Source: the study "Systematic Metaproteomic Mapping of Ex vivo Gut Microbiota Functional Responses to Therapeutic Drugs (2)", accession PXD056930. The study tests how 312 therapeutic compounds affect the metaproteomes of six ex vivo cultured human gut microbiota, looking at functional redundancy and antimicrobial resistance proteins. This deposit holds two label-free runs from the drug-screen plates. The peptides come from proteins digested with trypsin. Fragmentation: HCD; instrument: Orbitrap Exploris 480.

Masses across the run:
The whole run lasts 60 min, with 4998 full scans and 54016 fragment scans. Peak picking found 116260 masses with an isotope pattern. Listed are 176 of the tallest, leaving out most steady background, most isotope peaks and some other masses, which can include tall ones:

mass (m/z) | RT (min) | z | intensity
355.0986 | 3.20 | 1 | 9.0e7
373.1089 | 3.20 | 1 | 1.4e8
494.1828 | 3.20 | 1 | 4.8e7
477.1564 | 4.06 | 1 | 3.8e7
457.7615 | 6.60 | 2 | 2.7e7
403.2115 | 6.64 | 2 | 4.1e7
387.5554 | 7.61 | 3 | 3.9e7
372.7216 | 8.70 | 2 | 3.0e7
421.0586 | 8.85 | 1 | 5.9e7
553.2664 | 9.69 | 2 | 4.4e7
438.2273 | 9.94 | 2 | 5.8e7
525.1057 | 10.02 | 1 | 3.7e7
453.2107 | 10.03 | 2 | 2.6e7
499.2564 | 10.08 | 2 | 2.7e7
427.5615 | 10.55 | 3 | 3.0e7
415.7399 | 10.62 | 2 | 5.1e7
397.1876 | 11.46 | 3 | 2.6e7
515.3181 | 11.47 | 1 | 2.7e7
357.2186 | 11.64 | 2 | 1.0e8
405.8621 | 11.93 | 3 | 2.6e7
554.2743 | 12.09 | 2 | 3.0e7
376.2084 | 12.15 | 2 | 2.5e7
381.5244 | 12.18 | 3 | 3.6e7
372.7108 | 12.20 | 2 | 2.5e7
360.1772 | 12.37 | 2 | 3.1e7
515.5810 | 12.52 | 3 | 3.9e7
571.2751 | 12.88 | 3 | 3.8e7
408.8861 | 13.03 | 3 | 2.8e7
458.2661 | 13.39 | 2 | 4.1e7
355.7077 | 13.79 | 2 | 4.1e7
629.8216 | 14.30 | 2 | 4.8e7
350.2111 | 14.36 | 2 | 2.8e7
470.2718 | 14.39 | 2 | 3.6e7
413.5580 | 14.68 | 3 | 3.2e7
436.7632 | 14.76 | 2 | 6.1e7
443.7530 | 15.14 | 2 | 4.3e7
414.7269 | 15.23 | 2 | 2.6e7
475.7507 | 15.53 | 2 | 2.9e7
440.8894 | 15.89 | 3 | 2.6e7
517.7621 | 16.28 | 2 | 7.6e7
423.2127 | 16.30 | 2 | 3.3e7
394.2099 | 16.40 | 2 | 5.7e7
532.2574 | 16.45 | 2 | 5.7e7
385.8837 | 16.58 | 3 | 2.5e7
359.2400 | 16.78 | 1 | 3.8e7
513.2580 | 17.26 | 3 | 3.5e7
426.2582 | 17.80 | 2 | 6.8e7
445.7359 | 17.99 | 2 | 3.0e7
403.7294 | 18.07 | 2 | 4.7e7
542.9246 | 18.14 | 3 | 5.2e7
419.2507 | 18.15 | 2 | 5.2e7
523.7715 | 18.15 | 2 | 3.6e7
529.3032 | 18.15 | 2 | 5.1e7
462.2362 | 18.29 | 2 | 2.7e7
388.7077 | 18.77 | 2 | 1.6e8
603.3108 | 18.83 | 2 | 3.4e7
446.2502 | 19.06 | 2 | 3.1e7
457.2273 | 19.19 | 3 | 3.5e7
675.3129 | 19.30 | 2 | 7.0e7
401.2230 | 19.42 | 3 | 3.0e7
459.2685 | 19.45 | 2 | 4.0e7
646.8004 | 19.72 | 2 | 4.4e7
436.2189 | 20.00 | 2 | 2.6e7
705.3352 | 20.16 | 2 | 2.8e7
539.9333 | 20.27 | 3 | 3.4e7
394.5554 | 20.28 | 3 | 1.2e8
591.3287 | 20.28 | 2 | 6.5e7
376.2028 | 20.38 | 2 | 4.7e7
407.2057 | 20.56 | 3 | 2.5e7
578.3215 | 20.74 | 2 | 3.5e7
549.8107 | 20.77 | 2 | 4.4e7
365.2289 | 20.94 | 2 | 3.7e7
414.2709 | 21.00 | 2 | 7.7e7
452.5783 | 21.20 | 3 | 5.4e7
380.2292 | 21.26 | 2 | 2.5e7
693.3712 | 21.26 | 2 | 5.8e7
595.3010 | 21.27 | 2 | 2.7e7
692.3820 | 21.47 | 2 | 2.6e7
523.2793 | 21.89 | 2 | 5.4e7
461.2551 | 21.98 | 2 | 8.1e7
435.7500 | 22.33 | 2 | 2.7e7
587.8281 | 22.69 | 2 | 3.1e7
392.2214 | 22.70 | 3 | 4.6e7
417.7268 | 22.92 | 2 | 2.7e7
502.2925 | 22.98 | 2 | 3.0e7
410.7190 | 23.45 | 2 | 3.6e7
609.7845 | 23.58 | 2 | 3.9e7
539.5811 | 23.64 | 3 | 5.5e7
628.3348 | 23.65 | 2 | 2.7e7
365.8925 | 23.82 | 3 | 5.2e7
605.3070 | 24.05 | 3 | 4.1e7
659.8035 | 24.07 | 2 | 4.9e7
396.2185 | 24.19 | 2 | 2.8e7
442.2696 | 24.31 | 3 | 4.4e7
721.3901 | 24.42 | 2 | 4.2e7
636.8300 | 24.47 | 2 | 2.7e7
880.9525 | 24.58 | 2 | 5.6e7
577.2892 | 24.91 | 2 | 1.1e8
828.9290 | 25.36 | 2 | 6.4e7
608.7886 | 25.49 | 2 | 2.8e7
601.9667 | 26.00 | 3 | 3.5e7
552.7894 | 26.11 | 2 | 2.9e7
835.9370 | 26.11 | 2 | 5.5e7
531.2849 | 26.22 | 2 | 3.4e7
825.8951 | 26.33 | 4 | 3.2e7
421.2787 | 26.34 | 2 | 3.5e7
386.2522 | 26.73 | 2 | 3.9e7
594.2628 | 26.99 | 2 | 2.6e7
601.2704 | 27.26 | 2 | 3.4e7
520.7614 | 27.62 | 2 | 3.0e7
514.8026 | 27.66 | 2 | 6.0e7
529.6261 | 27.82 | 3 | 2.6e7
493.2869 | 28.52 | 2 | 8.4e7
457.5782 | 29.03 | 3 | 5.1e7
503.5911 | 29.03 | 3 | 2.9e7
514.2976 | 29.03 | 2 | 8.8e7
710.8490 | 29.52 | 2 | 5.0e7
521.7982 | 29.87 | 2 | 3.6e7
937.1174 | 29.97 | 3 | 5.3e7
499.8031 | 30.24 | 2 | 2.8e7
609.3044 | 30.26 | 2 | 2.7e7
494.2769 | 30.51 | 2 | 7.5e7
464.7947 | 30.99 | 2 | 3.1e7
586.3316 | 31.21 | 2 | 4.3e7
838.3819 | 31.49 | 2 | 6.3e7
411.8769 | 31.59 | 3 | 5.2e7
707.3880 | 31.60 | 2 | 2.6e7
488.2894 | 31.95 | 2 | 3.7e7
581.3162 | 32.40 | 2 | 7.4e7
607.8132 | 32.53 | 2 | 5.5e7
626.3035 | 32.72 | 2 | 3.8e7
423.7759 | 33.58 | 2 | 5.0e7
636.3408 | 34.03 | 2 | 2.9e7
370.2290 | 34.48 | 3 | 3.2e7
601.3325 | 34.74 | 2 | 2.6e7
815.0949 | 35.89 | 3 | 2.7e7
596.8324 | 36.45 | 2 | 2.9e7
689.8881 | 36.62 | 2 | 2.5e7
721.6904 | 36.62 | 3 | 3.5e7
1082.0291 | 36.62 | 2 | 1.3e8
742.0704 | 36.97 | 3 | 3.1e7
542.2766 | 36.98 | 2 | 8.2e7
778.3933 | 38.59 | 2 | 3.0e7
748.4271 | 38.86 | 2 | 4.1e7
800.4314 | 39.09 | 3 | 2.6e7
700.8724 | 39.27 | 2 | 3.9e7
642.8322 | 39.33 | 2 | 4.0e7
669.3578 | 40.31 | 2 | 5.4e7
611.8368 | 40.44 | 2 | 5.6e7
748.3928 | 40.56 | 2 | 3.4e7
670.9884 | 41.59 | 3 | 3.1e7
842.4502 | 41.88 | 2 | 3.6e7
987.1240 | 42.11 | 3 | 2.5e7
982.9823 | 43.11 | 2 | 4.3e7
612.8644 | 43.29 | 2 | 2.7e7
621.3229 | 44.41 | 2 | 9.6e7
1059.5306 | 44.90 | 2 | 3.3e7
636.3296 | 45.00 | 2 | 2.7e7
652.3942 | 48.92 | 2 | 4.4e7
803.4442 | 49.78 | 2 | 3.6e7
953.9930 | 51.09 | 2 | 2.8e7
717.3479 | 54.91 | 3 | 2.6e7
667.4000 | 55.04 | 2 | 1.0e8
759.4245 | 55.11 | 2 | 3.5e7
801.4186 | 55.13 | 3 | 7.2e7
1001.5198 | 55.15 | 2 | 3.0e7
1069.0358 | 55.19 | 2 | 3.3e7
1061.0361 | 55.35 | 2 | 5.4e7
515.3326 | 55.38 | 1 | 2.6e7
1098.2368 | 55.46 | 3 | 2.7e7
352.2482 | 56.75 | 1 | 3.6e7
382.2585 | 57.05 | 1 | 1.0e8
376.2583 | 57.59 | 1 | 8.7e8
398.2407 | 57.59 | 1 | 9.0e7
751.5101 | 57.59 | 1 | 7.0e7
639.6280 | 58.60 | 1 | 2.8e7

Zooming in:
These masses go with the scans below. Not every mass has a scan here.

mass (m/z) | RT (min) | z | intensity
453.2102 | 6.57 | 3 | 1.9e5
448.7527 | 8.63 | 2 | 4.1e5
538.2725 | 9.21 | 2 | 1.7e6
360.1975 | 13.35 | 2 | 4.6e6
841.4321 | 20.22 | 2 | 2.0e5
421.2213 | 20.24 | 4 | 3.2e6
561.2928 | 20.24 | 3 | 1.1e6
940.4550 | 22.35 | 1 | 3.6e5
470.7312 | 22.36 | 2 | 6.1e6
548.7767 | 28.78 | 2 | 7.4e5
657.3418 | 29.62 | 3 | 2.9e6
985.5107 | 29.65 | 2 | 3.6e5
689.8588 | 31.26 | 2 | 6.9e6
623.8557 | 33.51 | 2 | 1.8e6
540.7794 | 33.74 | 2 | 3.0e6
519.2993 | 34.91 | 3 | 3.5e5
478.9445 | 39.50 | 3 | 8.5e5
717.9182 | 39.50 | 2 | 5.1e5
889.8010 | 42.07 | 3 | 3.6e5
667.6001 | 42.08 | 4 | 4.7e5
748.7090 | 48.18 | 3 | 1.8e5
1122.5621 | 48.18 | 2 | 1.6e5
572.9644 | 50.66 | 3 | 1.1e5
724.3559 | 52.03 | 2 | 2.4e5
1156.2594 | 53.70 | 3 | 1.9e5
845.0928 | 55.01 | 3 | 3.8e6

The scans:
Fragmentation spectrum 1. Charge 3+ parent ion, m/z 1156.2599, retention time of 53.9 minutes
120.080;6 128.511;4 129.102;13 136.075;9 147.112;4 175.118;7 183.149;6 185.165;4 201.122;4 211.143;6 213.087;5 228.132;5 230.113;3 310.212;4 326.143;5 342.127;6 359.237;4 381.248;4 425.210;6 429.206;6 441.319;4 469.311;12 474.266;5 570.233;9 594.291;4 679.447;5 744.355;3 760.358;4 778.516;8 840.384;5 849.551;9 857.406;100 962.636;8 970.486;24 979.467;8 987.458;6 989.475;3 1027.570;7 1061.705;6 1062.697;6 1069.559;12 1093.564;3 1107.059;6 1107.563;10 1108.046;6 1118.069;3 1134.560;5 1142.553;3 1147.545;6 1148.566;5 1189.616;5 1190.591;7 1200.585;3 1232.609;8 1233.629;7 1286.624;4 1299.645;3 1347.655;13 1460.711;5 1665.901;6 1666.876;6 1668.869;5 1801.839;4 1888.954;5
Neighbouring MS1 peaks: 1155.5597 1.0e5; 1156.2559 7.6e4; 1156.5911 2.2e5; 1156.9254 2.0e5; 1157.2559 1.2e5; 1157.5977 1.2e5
Fragment ions: y1 +R = 175.118; y3 +AI = 359.237; y4 +D = 474.266; y7 +GND = 760.358; y8 +P = 857.406; y8(2+) = 429.206; y9 +I = 970.486; y10 +V = 1069.559; y11 +Y = 1232.609; y12 +D = 1347.655; y13 +I = 1460.711; y16 +PDE = 1801.839; b4 = 469.311; b6 +PI = 679.447; b7 +V = 778.516; b8 +A = 849.551; b9 +I = 962.636; b10 +V = 1061.705; b15 = 1665.901; b20(2+) = 1118.069; y8-NH3 = 840.384; b7-NH3(2+) = 381.248; b21-H2O(2+) = 1190.591; a4 = 441.319; int(IP-CO) = 183.149; int(IP) = 211.143; int(PD) = 213.087; int(LN) = 228.132; int(PIV) = 310.212; int(PDE) = 342.127; immonium Y = 136.075
Proposed peptides: {"KLNIPIVAIVDTNC[Carbamidomethyl]NPDEIDYVIPGNDDAIR": "very strong"}

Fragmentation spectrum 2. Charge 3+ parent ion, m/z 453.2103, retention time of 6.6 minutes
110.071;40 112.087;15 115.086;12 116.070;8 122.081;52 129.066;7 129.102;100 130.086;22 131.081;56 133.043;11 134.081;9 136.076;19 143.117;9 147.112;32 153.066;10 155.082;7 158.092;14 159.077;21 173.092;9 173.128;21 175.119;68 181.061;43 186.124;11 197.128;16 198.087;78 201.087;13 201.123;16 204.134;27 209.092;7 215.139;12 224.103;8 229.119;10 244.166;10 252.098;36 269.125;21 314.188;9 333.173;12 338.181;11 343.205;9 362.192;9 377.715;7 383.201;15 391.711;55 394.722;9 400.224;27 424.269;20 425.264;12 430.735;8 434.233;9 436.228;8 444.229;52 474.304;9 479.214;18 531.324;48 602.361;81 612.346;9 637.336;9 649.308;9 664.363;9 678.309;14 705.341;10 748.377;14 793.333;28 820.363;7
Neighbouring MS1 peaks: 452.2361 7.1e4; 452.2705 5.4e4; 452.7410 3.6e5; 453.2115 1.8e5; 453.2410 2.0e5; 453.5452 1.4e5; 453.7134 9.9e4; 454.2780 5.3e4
Fragment ions: y1 +K = 147.112; y2 +G = 204.134; y3 +E = 333.173; y7 = 820.363; y8(2+) +H = 479.214; b2 +SA = 159.077; y1-H2O = 129.102; y1-NH3 = 130.086; y2-H2O = 186.124; a2 = 131.081; immonium H = 110.071; immonium C(cam) = 133.043
Proposed peptides: {"SAELHQQC[Carbamidomethyl]AEGK": "strong"}

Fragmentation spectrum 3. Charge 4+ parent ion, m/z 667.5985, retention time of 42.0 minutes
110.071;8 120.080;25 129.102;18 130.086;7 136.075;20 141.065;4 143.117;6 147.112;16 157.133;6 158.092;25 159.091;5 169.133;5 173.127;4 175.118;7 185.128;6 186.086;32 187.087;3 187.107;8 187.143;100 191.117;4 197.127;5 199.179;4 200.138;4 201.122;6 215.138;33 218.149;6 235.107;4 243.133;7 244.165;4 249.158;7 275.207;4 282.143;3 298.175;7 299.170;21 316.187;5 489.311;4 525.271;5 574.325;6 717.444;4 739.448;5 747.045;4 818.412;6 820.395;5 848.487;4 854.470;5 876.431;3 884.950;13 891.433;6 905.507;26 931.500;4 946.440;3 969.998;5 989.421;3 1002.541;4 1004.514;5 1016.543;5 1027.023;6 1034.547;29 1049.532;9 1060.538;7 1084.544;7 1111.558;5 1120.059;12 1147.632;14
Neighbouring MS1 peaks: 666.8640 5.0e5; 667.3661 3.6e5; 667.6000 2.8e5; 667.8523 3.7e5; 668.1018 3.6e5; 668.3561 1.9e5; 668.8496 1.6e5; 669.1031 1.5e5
Fragment ions: -
Proposed peptides: none found

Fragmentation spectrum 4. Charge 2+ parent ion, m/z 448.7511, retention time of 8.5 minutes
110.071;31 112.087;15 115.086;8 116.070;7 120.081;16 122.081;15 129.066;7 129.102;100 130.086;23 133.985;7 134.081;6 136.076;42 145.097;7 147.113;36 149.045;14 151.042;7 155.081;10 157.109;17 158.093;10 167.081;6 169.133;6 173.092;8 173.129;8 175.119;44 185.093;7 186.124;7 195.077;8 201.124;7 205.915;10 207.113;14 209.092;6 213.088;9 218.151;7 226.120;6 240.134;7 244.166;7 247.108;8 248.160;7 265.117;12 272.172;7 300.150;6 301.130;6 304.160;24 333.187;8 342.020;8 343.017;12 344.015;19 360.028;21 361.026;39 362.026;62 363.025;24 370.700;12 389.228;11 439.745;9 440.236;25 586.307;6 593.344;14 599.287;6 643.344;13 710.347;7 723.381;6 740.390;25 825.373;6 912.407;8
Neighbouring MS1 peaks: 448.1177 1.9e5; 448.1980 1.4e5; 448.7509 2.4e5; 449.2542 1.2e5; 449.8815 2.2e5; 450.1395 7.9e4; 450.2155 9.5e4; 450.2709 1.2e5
Fragment ions: y1 +R = 175.119; y2 +E = 304.160; y5 +PLE = 643.344; y6 +P = 740.390; y6(2+) = 370.700; b5 = 593.344; y1-H2O = 157.109; y1-NH3 = 158.093; y6-NH3 = 723.381; prec-H2O(2+) = 439.745; prec-NH3(2+) = 440.236; immonium R-NH3 = 112.087
Proposed peptides: {"RPPLEER": "strong"}

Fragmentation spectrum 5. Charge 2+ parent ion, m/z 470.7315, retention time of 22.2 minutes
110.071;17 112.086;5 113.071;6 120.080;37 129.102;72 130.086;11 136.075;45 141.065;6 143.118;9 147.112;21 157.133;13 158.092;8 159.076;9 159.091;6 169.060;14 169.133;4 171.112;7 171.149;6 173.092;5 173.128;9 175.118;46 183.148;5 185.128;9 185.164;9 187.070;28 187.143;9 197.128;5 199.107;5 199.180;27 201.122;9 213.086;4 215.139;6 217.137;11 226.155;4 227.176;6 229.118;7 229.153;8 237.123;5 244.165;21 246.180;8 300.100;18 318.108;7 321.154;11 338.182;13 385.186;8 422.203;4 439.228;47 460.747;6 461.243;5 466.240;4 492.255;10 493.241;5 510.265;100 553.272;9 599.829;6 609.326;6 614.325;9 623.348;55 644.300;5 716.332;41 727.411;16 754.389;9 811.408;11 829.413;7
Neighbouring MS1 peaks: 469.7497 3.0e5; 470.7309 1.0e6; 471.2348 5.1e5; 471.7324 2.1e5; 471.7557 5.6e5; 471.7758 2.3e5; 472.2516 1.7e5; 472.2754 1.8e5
Fragment ions: y1 +R = 175.118; y2 +Y = 338.182; y3 +T = 439.228; y4 +A = 510.265; y5 +L = 623.348; y6 +M = 754.389; y7 +G = 811.408; b2 +EG = 187.070; b3 +M = 318.108; y1-NH3 = 158.092; y2-NH3 = 321.154; y3-NH3 = 422.203; y4-H2O = 492.255; y4-NH3 = 493.241; b2-H2O = 169.060; b3-H2O = 300.100; a2 = 159.076; int(LA-CO) = 157.133; int(AT) = 173.092; int(LA) = 185.128; immonium R-NH3 = 112.086; immonium Y = 136.075
Proposed peptides: {"EGMLATYR": "very strong"}

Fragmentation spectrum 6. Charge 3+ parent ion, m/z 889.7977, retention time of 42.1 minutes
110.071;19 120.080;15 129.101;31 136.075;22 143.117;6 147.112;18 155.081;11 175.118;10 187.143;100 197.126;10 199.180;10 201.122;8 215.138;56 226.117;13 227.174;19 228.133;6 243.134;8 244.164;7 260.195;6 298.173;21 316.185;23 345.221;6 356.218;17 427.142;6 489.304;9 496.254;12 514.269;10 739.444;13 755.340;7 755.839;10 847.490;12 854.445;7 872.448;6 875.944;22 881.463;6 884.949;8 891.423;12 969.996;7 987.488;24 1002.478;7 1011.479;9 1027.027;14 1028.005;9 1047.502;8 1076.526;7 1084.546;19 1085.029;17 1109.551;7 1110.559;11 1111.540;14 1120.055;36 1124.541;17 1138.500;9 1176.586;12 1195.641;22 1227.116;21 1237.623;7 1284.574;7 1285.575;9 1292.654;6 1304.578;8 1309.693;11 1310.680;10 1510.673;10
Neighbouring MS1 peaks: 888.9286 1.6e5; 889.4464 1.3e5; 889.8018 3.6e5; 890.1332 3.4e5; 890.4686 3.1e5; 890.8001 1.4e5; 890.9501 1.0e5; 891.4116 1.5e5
Fragment ions: -
Proposed peptides: none found

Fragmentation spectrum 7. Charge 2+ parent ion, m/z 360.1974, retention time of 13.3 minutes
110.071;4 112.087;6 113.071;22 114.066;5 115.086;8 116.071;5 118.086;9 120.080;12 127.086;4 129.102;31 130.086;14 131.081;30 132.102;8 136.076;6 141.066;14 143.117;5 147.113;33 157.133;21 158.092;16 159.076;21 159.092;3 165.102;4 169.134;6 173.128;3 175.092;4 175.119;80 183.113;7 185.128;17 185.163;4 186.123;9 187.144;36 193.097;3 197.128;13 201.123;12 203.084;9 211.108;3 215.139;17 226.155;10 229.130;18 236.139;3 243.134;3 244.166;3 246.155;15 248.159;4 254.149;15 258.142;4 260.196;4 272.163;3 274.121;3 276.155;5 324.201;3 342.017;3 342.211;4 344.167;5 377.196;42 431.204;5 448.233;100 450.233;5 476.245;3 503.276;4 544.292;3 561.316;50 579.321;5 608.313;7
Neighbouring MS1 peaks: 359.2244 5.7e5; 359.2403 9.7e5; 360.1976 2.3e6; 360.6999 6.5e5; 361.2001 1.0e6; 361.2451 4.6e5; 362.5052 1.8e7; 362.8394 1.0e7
Fragment ions: -
Proposed peptides: none found

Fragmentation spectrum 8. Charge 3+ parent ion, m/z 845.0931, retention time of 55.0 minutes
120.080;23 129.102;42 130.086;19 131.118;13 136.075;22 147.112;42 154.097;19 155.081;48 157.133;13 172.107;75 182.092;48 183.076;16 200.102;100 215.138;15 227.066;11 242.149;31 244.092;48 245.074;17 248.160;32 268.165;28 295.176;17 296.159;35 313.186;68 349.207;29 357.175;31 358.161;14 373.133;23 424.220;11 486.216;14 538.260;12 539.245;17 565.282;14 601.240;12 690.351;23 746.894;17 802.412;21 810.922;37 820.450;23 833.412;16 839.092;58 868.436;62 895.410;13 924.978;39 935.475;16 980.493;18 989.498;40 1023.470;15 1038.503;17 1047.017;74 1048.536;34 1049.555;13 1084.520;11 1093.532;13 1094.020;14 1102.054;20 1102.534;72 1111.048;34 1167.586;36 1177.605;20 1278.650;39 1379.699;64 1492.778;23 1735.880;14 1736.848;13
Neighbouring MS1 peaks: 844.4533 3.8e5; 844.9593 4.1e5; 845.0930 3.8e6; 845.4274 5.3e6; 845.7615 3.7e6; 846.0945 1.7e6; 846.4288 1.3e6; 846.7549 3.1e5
Fragment ions: y1 +K = 147.112; y2 +T = 248.160; y3 +T = 349.207; y5 +SE = 565.282; y7 +RV = 820.450; y8 +D = 935.475; y10 +EI = 1177.605; y11 +T = 1278.650; y12 +T = 1379.699; y12(2+) = 690.351; y13 +L = 1492.778; y13(2+) = 746.894; y14(2+) +Q = 810.922; y15 +D = 1735.880; y15(2+) = 868.436; y16(2+) +I = 924.978; y17(2+) +E = 989.498; y18(2+) +D = 1047.017; y19(2+) +Q = 1111.048; y20(2+) +I = 1167.586; b2 +QA = 200.102; b3 +I = 313.186; y1-H2O = 129.102; y1-NH3 = 130.086; y14-NH3(2+) = 802.412; y17-H2O(2+) = 980.493; y18-NH3(2+) = 1038.503; y19-NH3(2+) = 1102.534; b2-H2O = 182.092; b2-NH3 = 183.076; b3-H2O = 295.176; b3-NH3 = 296.159; b4-NH3 = 424.220; b5-H2O = 538.260; b5-NH3 = 539.245; b8-H2O = 895.410; b9-H2O = 1023.470; b19-NH3(2+) = 1084.520; a2 = 172.107; prec-H2O(3+) = 839.092; int(LT) = 215.138; int(DE-H2O) = 227.066; int(IQ) = 242.149; int(QD) = 244.092; int(DE) = 245.074; int(IQD) = 357.175; int(DEI) = 358.161; int(QDE) = 373.133; int(IQDE) = 486.216
Proposed peptides: {"QAIQDEIDQLTTEIDRVSETTK": "very strong"}

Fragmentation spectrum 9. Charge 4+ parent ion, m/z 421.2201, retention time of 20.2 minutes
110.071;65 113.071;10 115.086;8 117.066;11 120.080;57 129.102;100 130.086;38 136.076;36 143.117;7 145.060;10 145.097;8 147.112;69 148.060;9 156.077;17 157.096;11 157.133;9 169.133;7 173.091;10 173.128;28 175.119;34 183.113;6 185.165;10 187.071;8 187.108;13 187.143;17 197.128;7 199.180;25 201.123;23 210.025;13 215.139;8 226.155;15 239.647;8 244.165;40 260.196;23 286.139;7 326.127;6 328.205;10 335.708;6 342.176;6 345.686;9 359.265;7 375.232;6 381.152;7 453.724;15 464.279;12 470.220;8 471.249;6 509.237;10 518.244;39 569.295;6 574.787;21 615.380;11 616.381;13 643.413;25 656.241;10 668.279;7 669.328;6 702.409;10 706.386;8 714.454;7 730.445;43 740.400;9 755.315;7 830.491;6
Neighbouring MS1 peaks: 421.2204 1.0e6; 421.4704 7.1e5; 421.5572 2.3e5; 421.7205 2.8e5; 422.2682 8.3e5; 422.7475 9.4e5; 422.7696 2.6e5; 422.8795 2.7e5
Fragment ions: y1 +K = 147.112; y2 +I = 260.196; y3(2+) +I = 187.143; y6 +DDV = 702.409; y7 +K = 830.491; y8(2+) +P = 464.279; b2 +SG = 145.060; b6 = 656.241; b7 +V = 755.315; y1-H2O = 129.102; y1-NH3 = 130.086; a2 = 117.066; int(GMH) = 326.127; int(HQD) = 381.152; immonium H = 110.071
Proposed peptides: {"SGMHQDVPKDDVIIK": "very strong"}

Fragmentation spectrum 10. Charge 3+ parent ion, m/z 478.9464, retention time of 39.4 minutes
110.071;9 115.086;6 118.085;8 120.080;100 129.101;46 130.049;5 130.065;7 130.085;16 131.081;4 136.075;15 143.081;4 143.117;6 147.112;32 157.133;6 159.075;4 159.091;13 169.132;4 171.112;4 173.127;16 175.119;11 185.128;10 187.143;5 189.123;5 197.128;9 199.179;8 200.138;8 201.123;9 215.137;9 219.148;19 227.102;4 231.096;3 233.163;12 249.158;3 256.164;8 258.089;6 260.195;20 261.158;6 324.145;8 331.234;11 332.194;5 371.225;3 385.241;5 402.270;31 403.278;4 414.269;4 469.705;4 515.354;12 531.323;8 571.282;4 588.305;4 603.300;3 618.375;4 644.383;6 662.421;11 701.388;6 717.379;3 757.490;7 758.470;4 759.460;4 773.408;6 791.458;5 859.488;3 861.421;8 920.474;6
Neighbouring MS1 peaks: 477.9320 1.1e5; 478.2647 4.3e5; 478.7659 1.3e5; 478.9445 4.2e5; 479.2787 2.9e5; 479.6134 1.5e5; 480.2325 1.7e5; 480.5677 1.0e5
Fragment ions: y1 +K = 147.112; y2 +I = 260.195; y3 +A = 331.234; y4 +A = 402.270; y5 +I = 515.354; y6 +F = 662.421; y7 +E = 791.458; b2 +AK = 200.138; b4 +LT = 414.269; b7 +TEE = 773.408; b8 +F = 920.474; y1-H2O = 129.101; y1-NH3 = 130.085; y4-NH3 = 385.241; b5-H2O(2+) = 249.158; int(AA-CO) = 115.086; int(AA) = 143.081; int(IA-CO) = 157.133; int(IA) = 185.128; int(LT-CO) = 187.143; int(LT-H2O) = 197.128; int(LT) = 215.137; int(TE) = 231.096; int(FI-CO) = 233.163; int(IAA) = 256.164; int(FI) = 261.158; int(FIA) = 332.194; immonium F = 120.080
Proposed peptides: {"AKLTTEEFIAAIK": "very strong"}

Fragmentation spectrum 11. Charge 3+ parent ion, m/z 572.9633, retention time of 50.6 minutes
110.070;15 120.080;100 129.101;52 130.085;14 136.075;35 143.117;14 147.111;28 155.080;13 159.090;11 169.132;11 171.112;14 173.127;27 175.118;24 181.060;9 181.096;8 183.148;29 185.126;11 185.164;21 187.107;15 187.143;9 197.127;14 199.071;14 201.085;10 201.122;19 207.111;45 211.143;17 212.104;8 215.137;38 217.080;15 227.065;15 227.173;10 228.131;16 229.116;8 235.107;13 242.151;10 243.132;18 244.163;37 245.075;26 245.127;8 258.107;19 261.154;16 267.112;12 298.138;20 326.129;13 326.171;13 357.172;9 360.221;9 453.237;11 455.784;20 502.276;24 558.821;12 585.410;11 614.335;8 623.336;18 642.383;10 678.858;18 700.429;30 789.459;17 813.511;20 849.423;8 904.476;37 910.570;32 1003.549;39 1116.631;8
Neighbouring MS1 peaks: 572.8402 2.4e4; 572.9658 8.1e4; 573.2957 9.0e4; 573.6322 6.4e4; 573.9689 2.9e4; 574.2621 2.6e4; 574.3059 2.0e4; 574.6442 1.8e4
Fragment ions: y1 +K = 147.111; y2 +P = 244.163; y3(2+) +E = 187.107; y5 +LR = 642.383; y6 +F = 789.459; y7 +D = 904.476; y8 +V = 1003.549; y8(2+) = 502.276; y9 +I = 1116.631; y9(2+) = 558.821; y10(2+) +E = 623.336; b2 +ED = 245.075; y1-H2O = 129.101; y1-NH3 = 130.085; y10-H2O(2+) = 614.335; y11-NH3(2+) = 678.858; b2-H2O = 227.065; b3-H2O = 326.129; a2 = 217.080; int(VQE) = 357.172; immonium F = 120.080
Proposed peptides: {"EDVQEIVDFLREPK": "very strong"}

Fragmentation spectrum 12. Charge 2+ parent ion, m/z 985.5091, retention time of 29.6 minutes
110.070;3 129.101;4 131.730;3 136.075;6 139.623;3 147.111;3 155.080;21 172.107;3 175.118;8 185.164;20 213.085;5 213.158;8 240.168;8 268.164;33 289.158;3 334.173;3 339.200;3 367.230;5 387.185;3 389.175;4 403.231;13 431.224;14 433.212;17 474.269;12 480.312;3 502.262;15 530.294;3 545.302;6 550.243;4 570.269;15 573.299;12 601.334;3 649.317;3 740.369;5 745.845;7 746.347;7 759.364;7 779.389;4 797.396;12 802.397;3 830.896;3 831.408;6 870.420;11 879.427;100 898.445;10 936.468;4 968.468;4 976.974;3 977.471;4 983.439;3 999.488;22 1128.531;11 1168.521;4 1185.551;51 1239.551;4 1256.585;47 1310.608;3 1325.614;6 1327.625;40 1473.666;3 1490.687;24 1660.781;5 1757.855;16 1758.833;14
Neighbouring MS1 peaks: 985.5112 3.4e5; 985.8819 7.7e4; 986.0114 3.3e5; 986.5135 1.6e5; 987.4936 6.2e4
Fragment ions: y1 +R = 175.118; y2 +N = 289.158; y4 +GS = 433.212; y5 +H = 570.269; y7 +GI = 740.369; y8 +G = 797.396; y9 +T = 898.445; y10 +T = 999.488; y11 +E = 1128.531; y12 +G = 1185.551; y13 +A = 1256.585; y14 +A = 1327.625; y15 +Y = 1490.687; y15(2+) = 745.845; y16(2+) +L = 802.397; y17 +G = 1660.781; y17(2+) = 830.896; y18 +P = 1757.855; y18(2+) = 879.427; b2 +VI = 213.158; b4 +PG = 367.230; b5 +L = 480.312; y8-H2O = 779.389; y12-NH3 = 1168.521; y13-NH3 = 1239.551; y14-NH3 = 1310.608; y15-NH3 = 1473.666; y18-H2O(2+) = 870.420; a2 = 185.164; prec-NH3(2+) = 976.974; int(PG) = 155.080; int(IPG) = 268.164; int(GLY) = 334.173; int(PGLY) = 431.224; int(PGLYA) = 502.262; int(PGLYAA) = 573.299; immonium H = 110.070; immonium Y = 136.075; y15(2+) iso1 = 746.347; prec-NH3(2+) iso1 = 977.471
Proposed peptides: {"VIPGLYAAGETTGGIHGSNR": "very strong"}

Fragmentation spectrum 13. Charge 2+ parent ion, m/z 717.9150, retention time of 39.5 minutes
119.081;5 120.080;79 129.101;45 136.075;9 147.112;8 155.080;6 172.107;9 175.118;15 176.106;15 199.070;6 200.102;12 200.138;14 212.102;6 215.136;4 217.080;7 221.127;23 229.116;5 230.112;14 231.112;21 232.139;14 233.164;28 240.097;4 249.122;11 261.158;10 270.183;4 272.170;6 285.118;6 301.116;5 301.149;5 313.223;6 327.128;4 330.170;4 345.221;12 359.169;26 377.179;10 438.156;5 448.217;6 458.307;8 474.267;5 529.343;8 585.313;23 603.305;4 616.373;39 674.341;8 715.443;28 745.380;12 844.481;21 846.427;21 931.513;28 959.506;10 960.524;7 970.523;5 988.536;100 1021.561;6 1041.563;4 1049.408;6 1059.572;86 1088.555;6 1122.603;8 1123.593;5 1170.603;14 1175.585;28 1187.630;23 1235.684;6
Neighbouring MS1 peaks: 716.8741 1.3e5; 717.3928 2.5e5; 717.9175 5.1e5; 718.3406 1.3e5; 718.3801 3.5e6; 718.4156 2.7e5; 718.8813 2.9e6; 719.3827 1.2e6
Fragment ions: y1 +K = 147.112; y9 = 1021.561; y10 +T = 1122.603; y11 +L = 1235.684; b2 +AK = 200.138; b3 +L = 313.223; y1-H2O = 129.101; immonium F = 120.080
Proposed peptides: {"AKLTTEEFIAAIK": "strong"}

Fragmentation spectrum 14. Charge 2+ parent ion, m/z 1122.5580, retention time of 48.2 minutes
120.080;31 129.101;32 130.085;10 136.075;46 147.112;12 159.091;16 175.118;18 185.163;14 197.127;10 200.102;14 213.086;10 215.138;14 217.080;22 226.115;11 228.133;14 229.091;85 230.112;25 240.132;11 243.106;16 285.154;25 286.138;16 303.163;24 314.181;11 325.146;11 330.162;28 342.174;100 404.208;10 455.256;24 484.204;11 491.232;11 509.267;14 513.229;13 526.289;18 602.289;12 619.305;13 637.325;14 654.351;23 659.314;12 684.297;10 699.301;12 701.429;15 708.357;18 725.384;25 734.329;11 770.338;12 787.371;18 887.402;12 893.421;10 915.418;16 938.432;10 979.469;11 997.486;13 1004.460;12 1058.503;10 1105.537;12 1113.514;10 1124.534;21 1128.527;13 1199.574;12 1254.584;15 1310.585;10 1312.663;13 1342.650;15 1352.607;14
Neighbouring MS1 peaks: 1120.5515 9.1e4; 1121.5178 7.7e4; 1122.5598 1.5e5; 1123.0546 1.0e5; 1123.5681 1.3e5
Fragment ions: y3 +QGV = 303.163; y4 +T = 404.208; y5 +S = 491.232; y6 +Q = 619.305; b2 +NN = 229.091; b3 +I = 342.174; b4 +L = 455.256; b5 +A = 526.289; b6 +Q = 654.351; b7 +A = 725.384; b10 +GQS = 997.486; b11 +M = 1128.527; b13 +LA = 1312.663; y3-H2O = 285.154; y3-NH3 = 286.138; y9-NH3 = 915.418; b3-NH3 = 325.146; b5-NH3 = 509.267; b6-NH3 = 637.325; b7-NH3 = 708.357; b9-NH3 = 893.421; b10-H2O = 979.469; a3 = 314.181; int(AQ) = 200.102; int(NI) = 228.133; int(TQ) = 230.112; int(NQ) = 243.106
Proposed peptides: {"NNILAQAGQSMLAQANQSTQGV": "very strong"}

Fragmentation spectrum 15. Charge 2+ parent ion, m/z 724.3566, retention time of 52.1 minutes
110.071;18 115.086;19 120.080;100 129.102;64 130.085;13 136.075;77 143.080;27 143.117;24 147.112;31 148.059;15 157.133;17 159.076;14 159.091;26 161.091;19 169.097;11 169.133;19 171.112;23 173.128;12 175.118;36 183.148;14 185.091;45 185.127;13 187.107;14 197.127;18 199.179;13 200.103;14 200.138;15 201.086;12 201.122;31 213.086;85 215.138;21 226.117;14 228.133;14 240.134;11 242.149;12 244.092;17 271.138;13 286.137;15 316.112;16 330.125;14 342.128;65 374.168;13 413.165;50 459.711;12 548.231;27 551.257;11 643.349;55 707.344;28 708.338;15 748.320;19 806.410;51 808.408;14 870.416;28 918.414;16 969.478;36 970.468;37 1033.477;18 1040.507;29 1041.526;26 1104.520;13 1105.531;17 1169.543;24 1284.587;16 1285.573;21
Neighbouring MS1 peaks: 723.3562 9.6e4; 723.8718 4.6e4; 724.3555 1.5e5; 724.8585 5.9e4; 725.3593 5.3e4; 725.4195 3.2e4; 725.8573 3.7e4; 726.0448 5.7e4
Fragment ions: y2 +AA = 161.091; b3 +VDD = 330.125; b5 +FA = 548.231; b9 = 918.414; y2-H2O = 143.080; a2 = 187.107; immonium F = 120.080
Proposed peptides: {"VDDFAAEVAAQVAAA": "moderate"}

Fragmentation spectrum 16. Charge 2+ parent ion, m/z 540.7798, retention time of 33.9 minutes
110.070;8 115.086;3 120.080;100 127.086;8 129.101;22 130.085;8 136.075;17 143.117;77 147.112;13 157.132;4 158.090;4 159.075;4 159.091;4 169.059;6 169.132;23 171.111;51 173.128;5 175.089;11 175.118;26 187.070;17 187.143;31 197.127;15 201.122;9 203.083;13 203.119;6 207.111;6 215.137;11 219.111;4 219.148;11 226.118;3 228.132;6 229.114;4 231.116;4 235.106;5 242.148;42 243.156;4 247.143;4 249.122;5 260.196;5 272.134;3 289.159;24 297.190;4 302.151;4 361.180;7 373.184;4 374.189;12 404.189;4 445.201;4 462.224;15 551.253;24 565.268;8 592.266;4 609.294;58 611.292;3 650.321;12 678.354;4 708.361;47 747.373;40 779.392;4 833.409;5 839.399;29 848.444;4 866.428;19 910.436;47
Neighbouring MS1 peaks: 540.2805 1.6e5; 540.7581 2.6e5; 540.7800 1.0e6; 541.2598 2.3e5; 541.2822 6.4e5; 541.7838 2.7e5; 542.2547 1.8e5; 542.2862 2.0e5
Fragment ions: y1 +R = 175.118; y3 +GE = 361.180; y4 +T = 462.224; y5 +F = 609.294; y6 +V = 708.361; y7 +M = 839.399; y8 +A = 910.436; b2 +GI = 171.111; b3 +A = 242.148; b4 +M = 373.184; y1-NH3 = 158.090; y4-NH3 = 445.201; y5-NH3 = 592.266; a2 = 143.117; int(TG) = 159.075; int(GE-H2O) = 169.059; int(AM-CO) = 175.089; int(GE) = 187.070; int(AM) = 203.083; int(MV-CO) = 203.119; int(VF-CO) = 219.148; int(MV) = 231.116; int(VF) = 247.143; int(FT) = 249.122; int(AMV) = 302.151; immonium F = 120.080
Proposed peptides: {"GIAMVFTGER": "very strong"}

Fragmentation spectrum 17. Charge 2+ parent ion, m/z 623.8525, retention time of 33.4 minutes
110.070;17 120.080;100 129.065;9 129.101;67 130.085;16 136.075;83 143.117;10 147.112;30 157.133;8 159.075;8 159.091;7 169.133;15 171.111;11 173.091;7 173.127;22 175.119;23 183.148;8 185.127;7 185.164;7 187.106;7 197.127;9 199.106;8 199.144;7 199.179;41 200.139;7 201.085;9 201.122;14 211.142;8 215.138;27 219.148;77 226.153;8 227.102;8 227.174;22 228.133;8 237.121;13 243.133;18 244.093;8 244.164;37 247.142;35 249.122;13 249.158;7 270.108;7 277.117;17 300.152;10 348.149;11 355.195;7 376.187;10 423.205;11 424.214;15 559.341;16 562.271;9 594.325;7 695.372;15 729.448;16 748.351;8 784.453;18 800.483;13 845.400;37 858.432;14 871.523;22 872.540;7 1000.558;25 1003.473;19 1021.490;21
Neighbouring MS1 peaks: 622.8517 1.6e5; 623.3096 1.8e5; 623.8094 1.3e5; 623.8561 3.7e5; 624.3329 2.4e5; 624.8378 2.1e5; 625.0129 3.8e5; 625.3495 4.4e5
Fragment ions: y1 +K = 147.112; y2 +P = 244.164; y5 +TTL = 559.341; y7 +GI = 729.448; y8 +A = 800.483; y9 +A = 871.523; y10 +E = 1000.558; b2 +VF = 247.142; b3 +E = 376.187; y1-H2O = 129.101; y1-NH3 = 130.085; y2-H2O = 226.153; a2 = 219.148; immonium F = 120.080
Proposed peptides: {"VFEAAGITTLPK": "very strong"}
Probable co-eluting peptide: LEGTPWC[Carbamidomethyl]NLR, 2+, precursor 623.30. Ions: y1 = 175.119; b2 = 243.133; b3 = 300.152; y4 = 562.271; y5 = 748.351; y6 = 845.400; y8 = 1003.473

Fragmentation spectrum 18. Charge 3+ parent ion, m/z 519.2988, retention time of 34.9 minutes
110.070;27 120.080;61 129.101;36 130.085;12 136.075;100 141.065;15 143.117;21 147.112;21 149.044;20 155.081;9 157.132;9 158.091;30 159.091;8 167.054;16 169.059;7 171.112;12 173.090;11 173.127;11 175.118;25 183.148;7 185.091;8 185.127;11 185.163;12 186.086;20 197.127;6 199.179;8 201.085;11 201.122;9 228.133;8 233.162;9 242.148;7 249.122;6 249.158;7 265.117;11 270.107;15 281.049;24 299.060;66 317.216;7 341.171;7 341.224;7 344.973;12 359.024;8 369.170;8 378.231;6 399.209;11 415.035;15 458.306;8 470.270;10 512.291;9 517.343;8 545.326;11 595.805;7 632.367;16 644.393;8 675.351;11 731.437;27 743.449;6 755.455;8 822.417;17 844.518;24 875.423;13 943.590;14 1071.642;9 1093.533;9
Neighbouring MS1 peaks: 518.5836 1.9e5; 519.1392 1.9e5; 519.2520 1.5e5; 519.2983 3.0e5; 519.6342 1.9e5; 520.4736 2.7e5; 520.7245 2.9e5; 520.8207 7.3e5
Fragment ions: y1 +R = 175.118; y4 +TIK = 517.343; y5 +D = 632.367; y6 +V = 731.437; y7 +I = 844.518; y8 +V = 943.590; y10 +GA = 1071.642; b2 +NA = 186.086; b2-NH3 = 169.059; a2 = 158.091
Proposed peptides: {"NAGLEGAVIVDTIKR": "very strong"}

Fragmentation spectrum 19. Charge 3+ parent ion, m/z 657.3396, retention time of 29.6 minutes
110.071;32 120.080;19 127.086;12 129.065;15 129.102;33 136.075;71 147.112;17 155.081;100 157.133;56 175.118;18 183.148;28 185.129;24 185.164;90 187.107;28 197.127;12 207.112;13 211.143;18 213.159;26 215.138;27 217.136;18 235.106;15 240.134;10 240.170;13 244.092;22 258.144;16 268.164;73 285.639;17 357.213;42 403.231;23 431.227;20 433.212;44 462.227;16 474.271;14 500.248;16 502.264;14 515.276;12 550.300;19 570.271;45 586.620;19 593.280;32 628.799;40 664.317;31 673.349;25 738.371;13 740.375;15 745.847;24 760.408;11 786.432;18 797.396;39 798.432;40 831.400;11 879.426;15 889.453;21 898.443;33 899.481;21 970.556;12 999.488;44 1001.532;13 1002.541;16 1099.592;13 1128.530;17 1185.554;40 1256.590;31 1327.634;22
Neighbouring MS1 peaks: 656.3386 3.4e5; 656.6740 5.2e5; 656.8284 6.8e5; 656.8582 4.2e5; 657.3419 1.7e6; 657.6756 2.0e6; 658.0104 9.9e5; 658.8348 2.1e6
Same neutral mass as scan 12, in a different charge state and at about the same time. The peaks in common include scan 12's y9, y10, y11, y12, y13, y14, y15(2+) and y18(2+).
Fragment ions: y1 +R = 175.118; y4 +GSN = 433.212; y5 +H = 570.271; y5(2+) = 285.639; y7 +GI = 740.375; y8 +G = 797.396; y9 +T = 898.443; y10 +T = 999.488; y10(2+) = 500.248; y11 +E = 1128.530; y12 +G = 1185.554; y12(2+) = 593.280; y13 +A = 1256.590; y13(2+) = 628.799; y14 +A = 1327.634; y14(2+) = 664.317; y15(2+) +Y = 745.847; y18(2+) +PGL = 879.426; y18(3+) = 586.620; b2 +VI = 213.159; a2 = 185.164; int(PG-CO) = 127.086; int(PG) = 155.081; int(IP-CO) = 183.148; int(YA-CO) = 207.112; int(IP) = 211.143; int(YA) = 235.106; int(IPG) = 268.164; int(PGLY) = 431.227; int(PGLYA) = 502.264; immonium H = 110.071; immonium Y = 136.075
Proposed peptides: {"VIPGLYAAGETTGGIHGSNR": "very strong"}
Probable co-eluting peptide: GADVALIGTPDGVK, 2+, precursor 656.86. Ions: b2 = 129.065; y1 = 147.112; b3 = 244.092; y5 = 515.276; y7 = 673.349; y8 = 786.432; b9 = 798.432; y10 = 970.556

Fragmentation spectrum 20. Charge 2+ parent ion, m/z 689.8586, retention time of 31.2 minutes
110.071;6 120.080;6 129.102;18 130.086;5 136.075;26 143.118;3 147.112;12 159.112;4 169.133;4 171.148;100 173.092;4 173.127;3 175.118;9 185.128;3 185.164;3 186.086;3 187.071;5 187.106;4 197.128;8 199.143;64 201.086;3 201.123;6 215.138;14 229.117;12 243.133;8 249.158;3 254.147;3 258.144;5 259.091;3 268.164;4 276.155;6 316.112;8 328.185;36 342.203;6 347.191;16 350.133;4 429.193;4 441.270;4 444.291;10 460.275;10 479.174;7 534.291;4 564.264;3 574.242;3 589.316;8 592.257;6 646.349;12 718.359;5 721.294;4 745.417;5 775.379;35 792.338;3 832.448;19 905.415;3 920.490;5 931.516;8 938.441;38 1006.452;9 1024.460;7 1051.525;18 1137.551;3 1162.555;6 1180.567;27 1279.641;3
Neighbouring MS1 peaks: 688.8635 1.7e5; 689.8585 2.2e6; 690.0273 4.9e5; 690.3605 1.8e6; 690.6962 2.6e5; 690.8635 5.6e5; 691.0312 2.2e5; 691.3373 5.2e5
Fragment ions: y1 +K = 147.112; y2 +E = 276.155; y3 +A = 347.191; y4 +I = 460.275; y5 +E = 589.316; y6 +E = 718.359; y7 +G = 775.379; y8 +Y = 938.441; y9 +L = 1051.525; y10 +E = 1180.567; y11 +V = 1279.641; b2 +VV = 199.143; b3 +E = 328.185; b4 +L = 441.270; y1-H2O = 129.102; y1-NH3 = 130.086; y2-H2O = 258.144; y10-H2O = 1162.555; a2 = 171.148; int(AE-CO) = 173.092; int(IA) = 185.128; int(GE) = 187.071; int(AE) = 201.086; int(VE-CO) = 201.123; int(EL-CO) = 215.138; int(VE) = 229.117; int(EL) = 243.133; int(EE) = 259.091; int(GEE) = 316.112; int(VEL) = 342.203; int(YGE) = 350.133; int(GEEI) = 429.193; int(YGEE) = 479.174; immonium Y = 136.075
Proposed peptides: {"VVELYGEEIAEK": "very strong"}

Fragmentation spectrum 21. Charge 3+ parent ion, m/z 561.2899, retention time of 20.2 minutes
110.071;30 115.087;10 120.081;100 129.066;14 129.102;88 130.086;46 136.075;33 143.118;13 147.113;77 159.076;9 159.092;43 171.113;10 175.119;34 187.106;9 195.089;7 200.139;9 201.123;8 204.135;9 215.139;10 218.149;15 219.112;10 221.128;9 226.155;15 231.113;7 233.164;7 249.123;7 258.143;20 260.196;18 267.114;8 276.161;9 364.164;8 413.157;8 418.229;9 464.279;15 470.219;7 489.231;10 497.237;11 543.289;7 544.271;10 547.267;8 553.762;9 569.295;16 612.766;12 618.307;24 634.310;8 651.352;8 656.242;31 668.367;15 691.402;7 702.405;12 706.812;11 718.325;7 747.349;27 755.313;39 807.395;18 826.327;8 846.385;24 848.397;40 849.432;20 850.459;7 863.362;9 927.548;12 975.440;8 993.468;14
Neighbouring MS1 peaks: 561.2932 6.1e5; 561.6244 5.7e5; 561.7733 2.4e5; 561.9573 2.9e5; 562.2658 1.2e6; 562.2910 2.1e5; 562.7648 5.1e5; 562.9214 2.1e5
Same neutral mass as scan 9, in a different charge state and at about the same time. Shared peaks include scan 9's b6, b7, y1, y2, y6 and y8(2+).
Fragment ions: y1 +K = 147.113; y2 +I = 260.196; y6 = 702.405; y8 +PK = 927.548; y8(2+) = 464.279; b4 = 413.157; b6 +QD = 656.242; b7 +V = 755.313; y1-H2O = 129.102; y1-NH3 = 130.086; immonium H = 110.071
Proposed peptides: {"SGMHQDVPKDDVIIK": "strong"}

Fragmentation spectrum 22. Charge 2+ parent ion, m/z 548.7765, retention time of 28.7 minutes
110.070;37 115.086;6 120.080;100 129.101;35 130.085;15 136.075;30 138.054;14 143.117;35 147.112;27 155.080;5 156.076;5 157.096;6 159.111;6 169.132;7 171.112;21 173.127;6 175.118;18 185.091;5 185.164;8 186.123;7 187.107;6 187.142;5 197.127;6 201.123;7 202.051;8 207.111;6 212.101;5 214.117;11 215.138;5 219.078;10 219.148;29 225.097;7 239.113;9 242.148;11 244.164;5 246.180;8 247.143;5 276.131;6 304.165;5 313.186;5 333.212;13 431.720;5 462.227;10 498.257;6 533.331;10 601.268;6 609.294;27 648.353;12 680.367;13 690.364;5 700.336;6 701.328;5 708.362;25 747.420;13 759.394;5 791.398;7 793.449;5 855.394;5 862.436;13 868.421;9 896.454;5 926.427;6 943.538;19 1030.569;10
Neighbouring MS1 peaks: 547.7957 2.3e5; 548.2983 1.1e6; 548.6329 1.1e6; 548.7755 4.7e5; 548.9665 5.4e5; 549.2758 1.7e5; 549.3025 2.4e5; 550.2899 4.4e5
Relative to scan 16, this peptide measures about 15.99 Da heavier. Shared peaks include scan 16's b2, b3, y1, y4, y5 and y6. Moved by the same mass: that scan's y7 to 855.394, y8 to 926.427.
Fragment ions: y1 +R = 175.118; y4 +TGE = 462.227; y5 +F = 609.294; y6 +V = 708.362; y7 +M[Oxidation] = 855.394; y8 +A = 926.427; b2 +GI = 171.112; b3 +A = 242.148; y7-CH4SO = 791.398; y8-CH4SO = 862.436; a2 = 143.117; immonium F = 120.080
Proposed peptides: {"GIAM[Oxidation]VFTGER": "very strong"}
Probable co-eluting peptide: VFQTHSPVVDSISVK, 3+, precursor 548.30. Ions: y1 = 147.112; y2 = 246.180; b2 = 247.143; y3 = 333.212; y6 = 648.353; b6 = 700.336; y7 = 747.420; b8 = 896.454; y9 = 943.538; y10 = 1030.569

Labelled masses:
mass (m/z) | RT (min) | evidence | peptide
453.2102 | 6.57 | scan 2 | SAELHQQC[Carbamidomethyl]AEGK
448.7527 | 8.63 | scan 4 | RPPLEER
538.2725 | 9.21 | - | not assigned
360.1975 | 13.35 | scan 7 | not assigned
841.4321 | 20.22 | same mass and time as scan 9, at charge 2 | SGMHQDVPKDDVIIK
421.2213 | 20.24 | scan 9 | SGMHQDVPKDDVIIK
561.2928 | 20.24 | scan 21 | SGMHQDVPKDDVIIK
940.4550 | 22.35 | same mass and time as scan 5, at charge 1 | EGMLATYR
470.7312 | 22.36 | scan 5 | EGMLATYR
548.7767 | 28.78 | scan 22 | GIAM[Oxidation]VFTGER
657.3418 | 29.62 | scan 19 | VIPGLYAAGETTGGIHGSNR
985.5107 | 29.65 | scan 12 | VIPGLYAAGETTGGIHGSNR
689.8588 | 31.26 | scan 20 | VVELYGEEIAEK
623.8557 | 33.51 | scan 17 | VFEAAGITTLPK
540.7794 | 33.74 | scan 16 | GIAMVFTGER
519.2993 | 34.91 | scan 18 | NAGLEGAVIVDTIKR
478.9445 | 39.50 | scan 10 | AKLTTEEFIAAIK
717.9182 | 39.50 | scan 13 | AKLTTEEFIAAIK
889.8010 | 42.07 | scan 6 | not assigned
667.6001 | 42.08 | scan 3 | not assigned
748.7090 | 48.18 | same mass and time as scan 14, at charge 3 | NNILAQAGQSMLAQANQSTQGV
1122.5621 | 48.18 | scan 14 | NNILAQAGQSMLAQANQSTQGV
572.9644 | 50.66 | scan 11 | EDVQEIVDFLREPK
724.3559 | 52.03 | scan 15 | VDDFAAEVAAQVAAA (uncertain)
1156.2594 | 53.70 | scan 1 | KLNIPIVAIVDTNC[Carbamidomethyl]NPDEIDYVIPGNDDAIR
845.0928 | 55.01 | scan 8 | QAIQDEIDQLTTEIDRVSETTK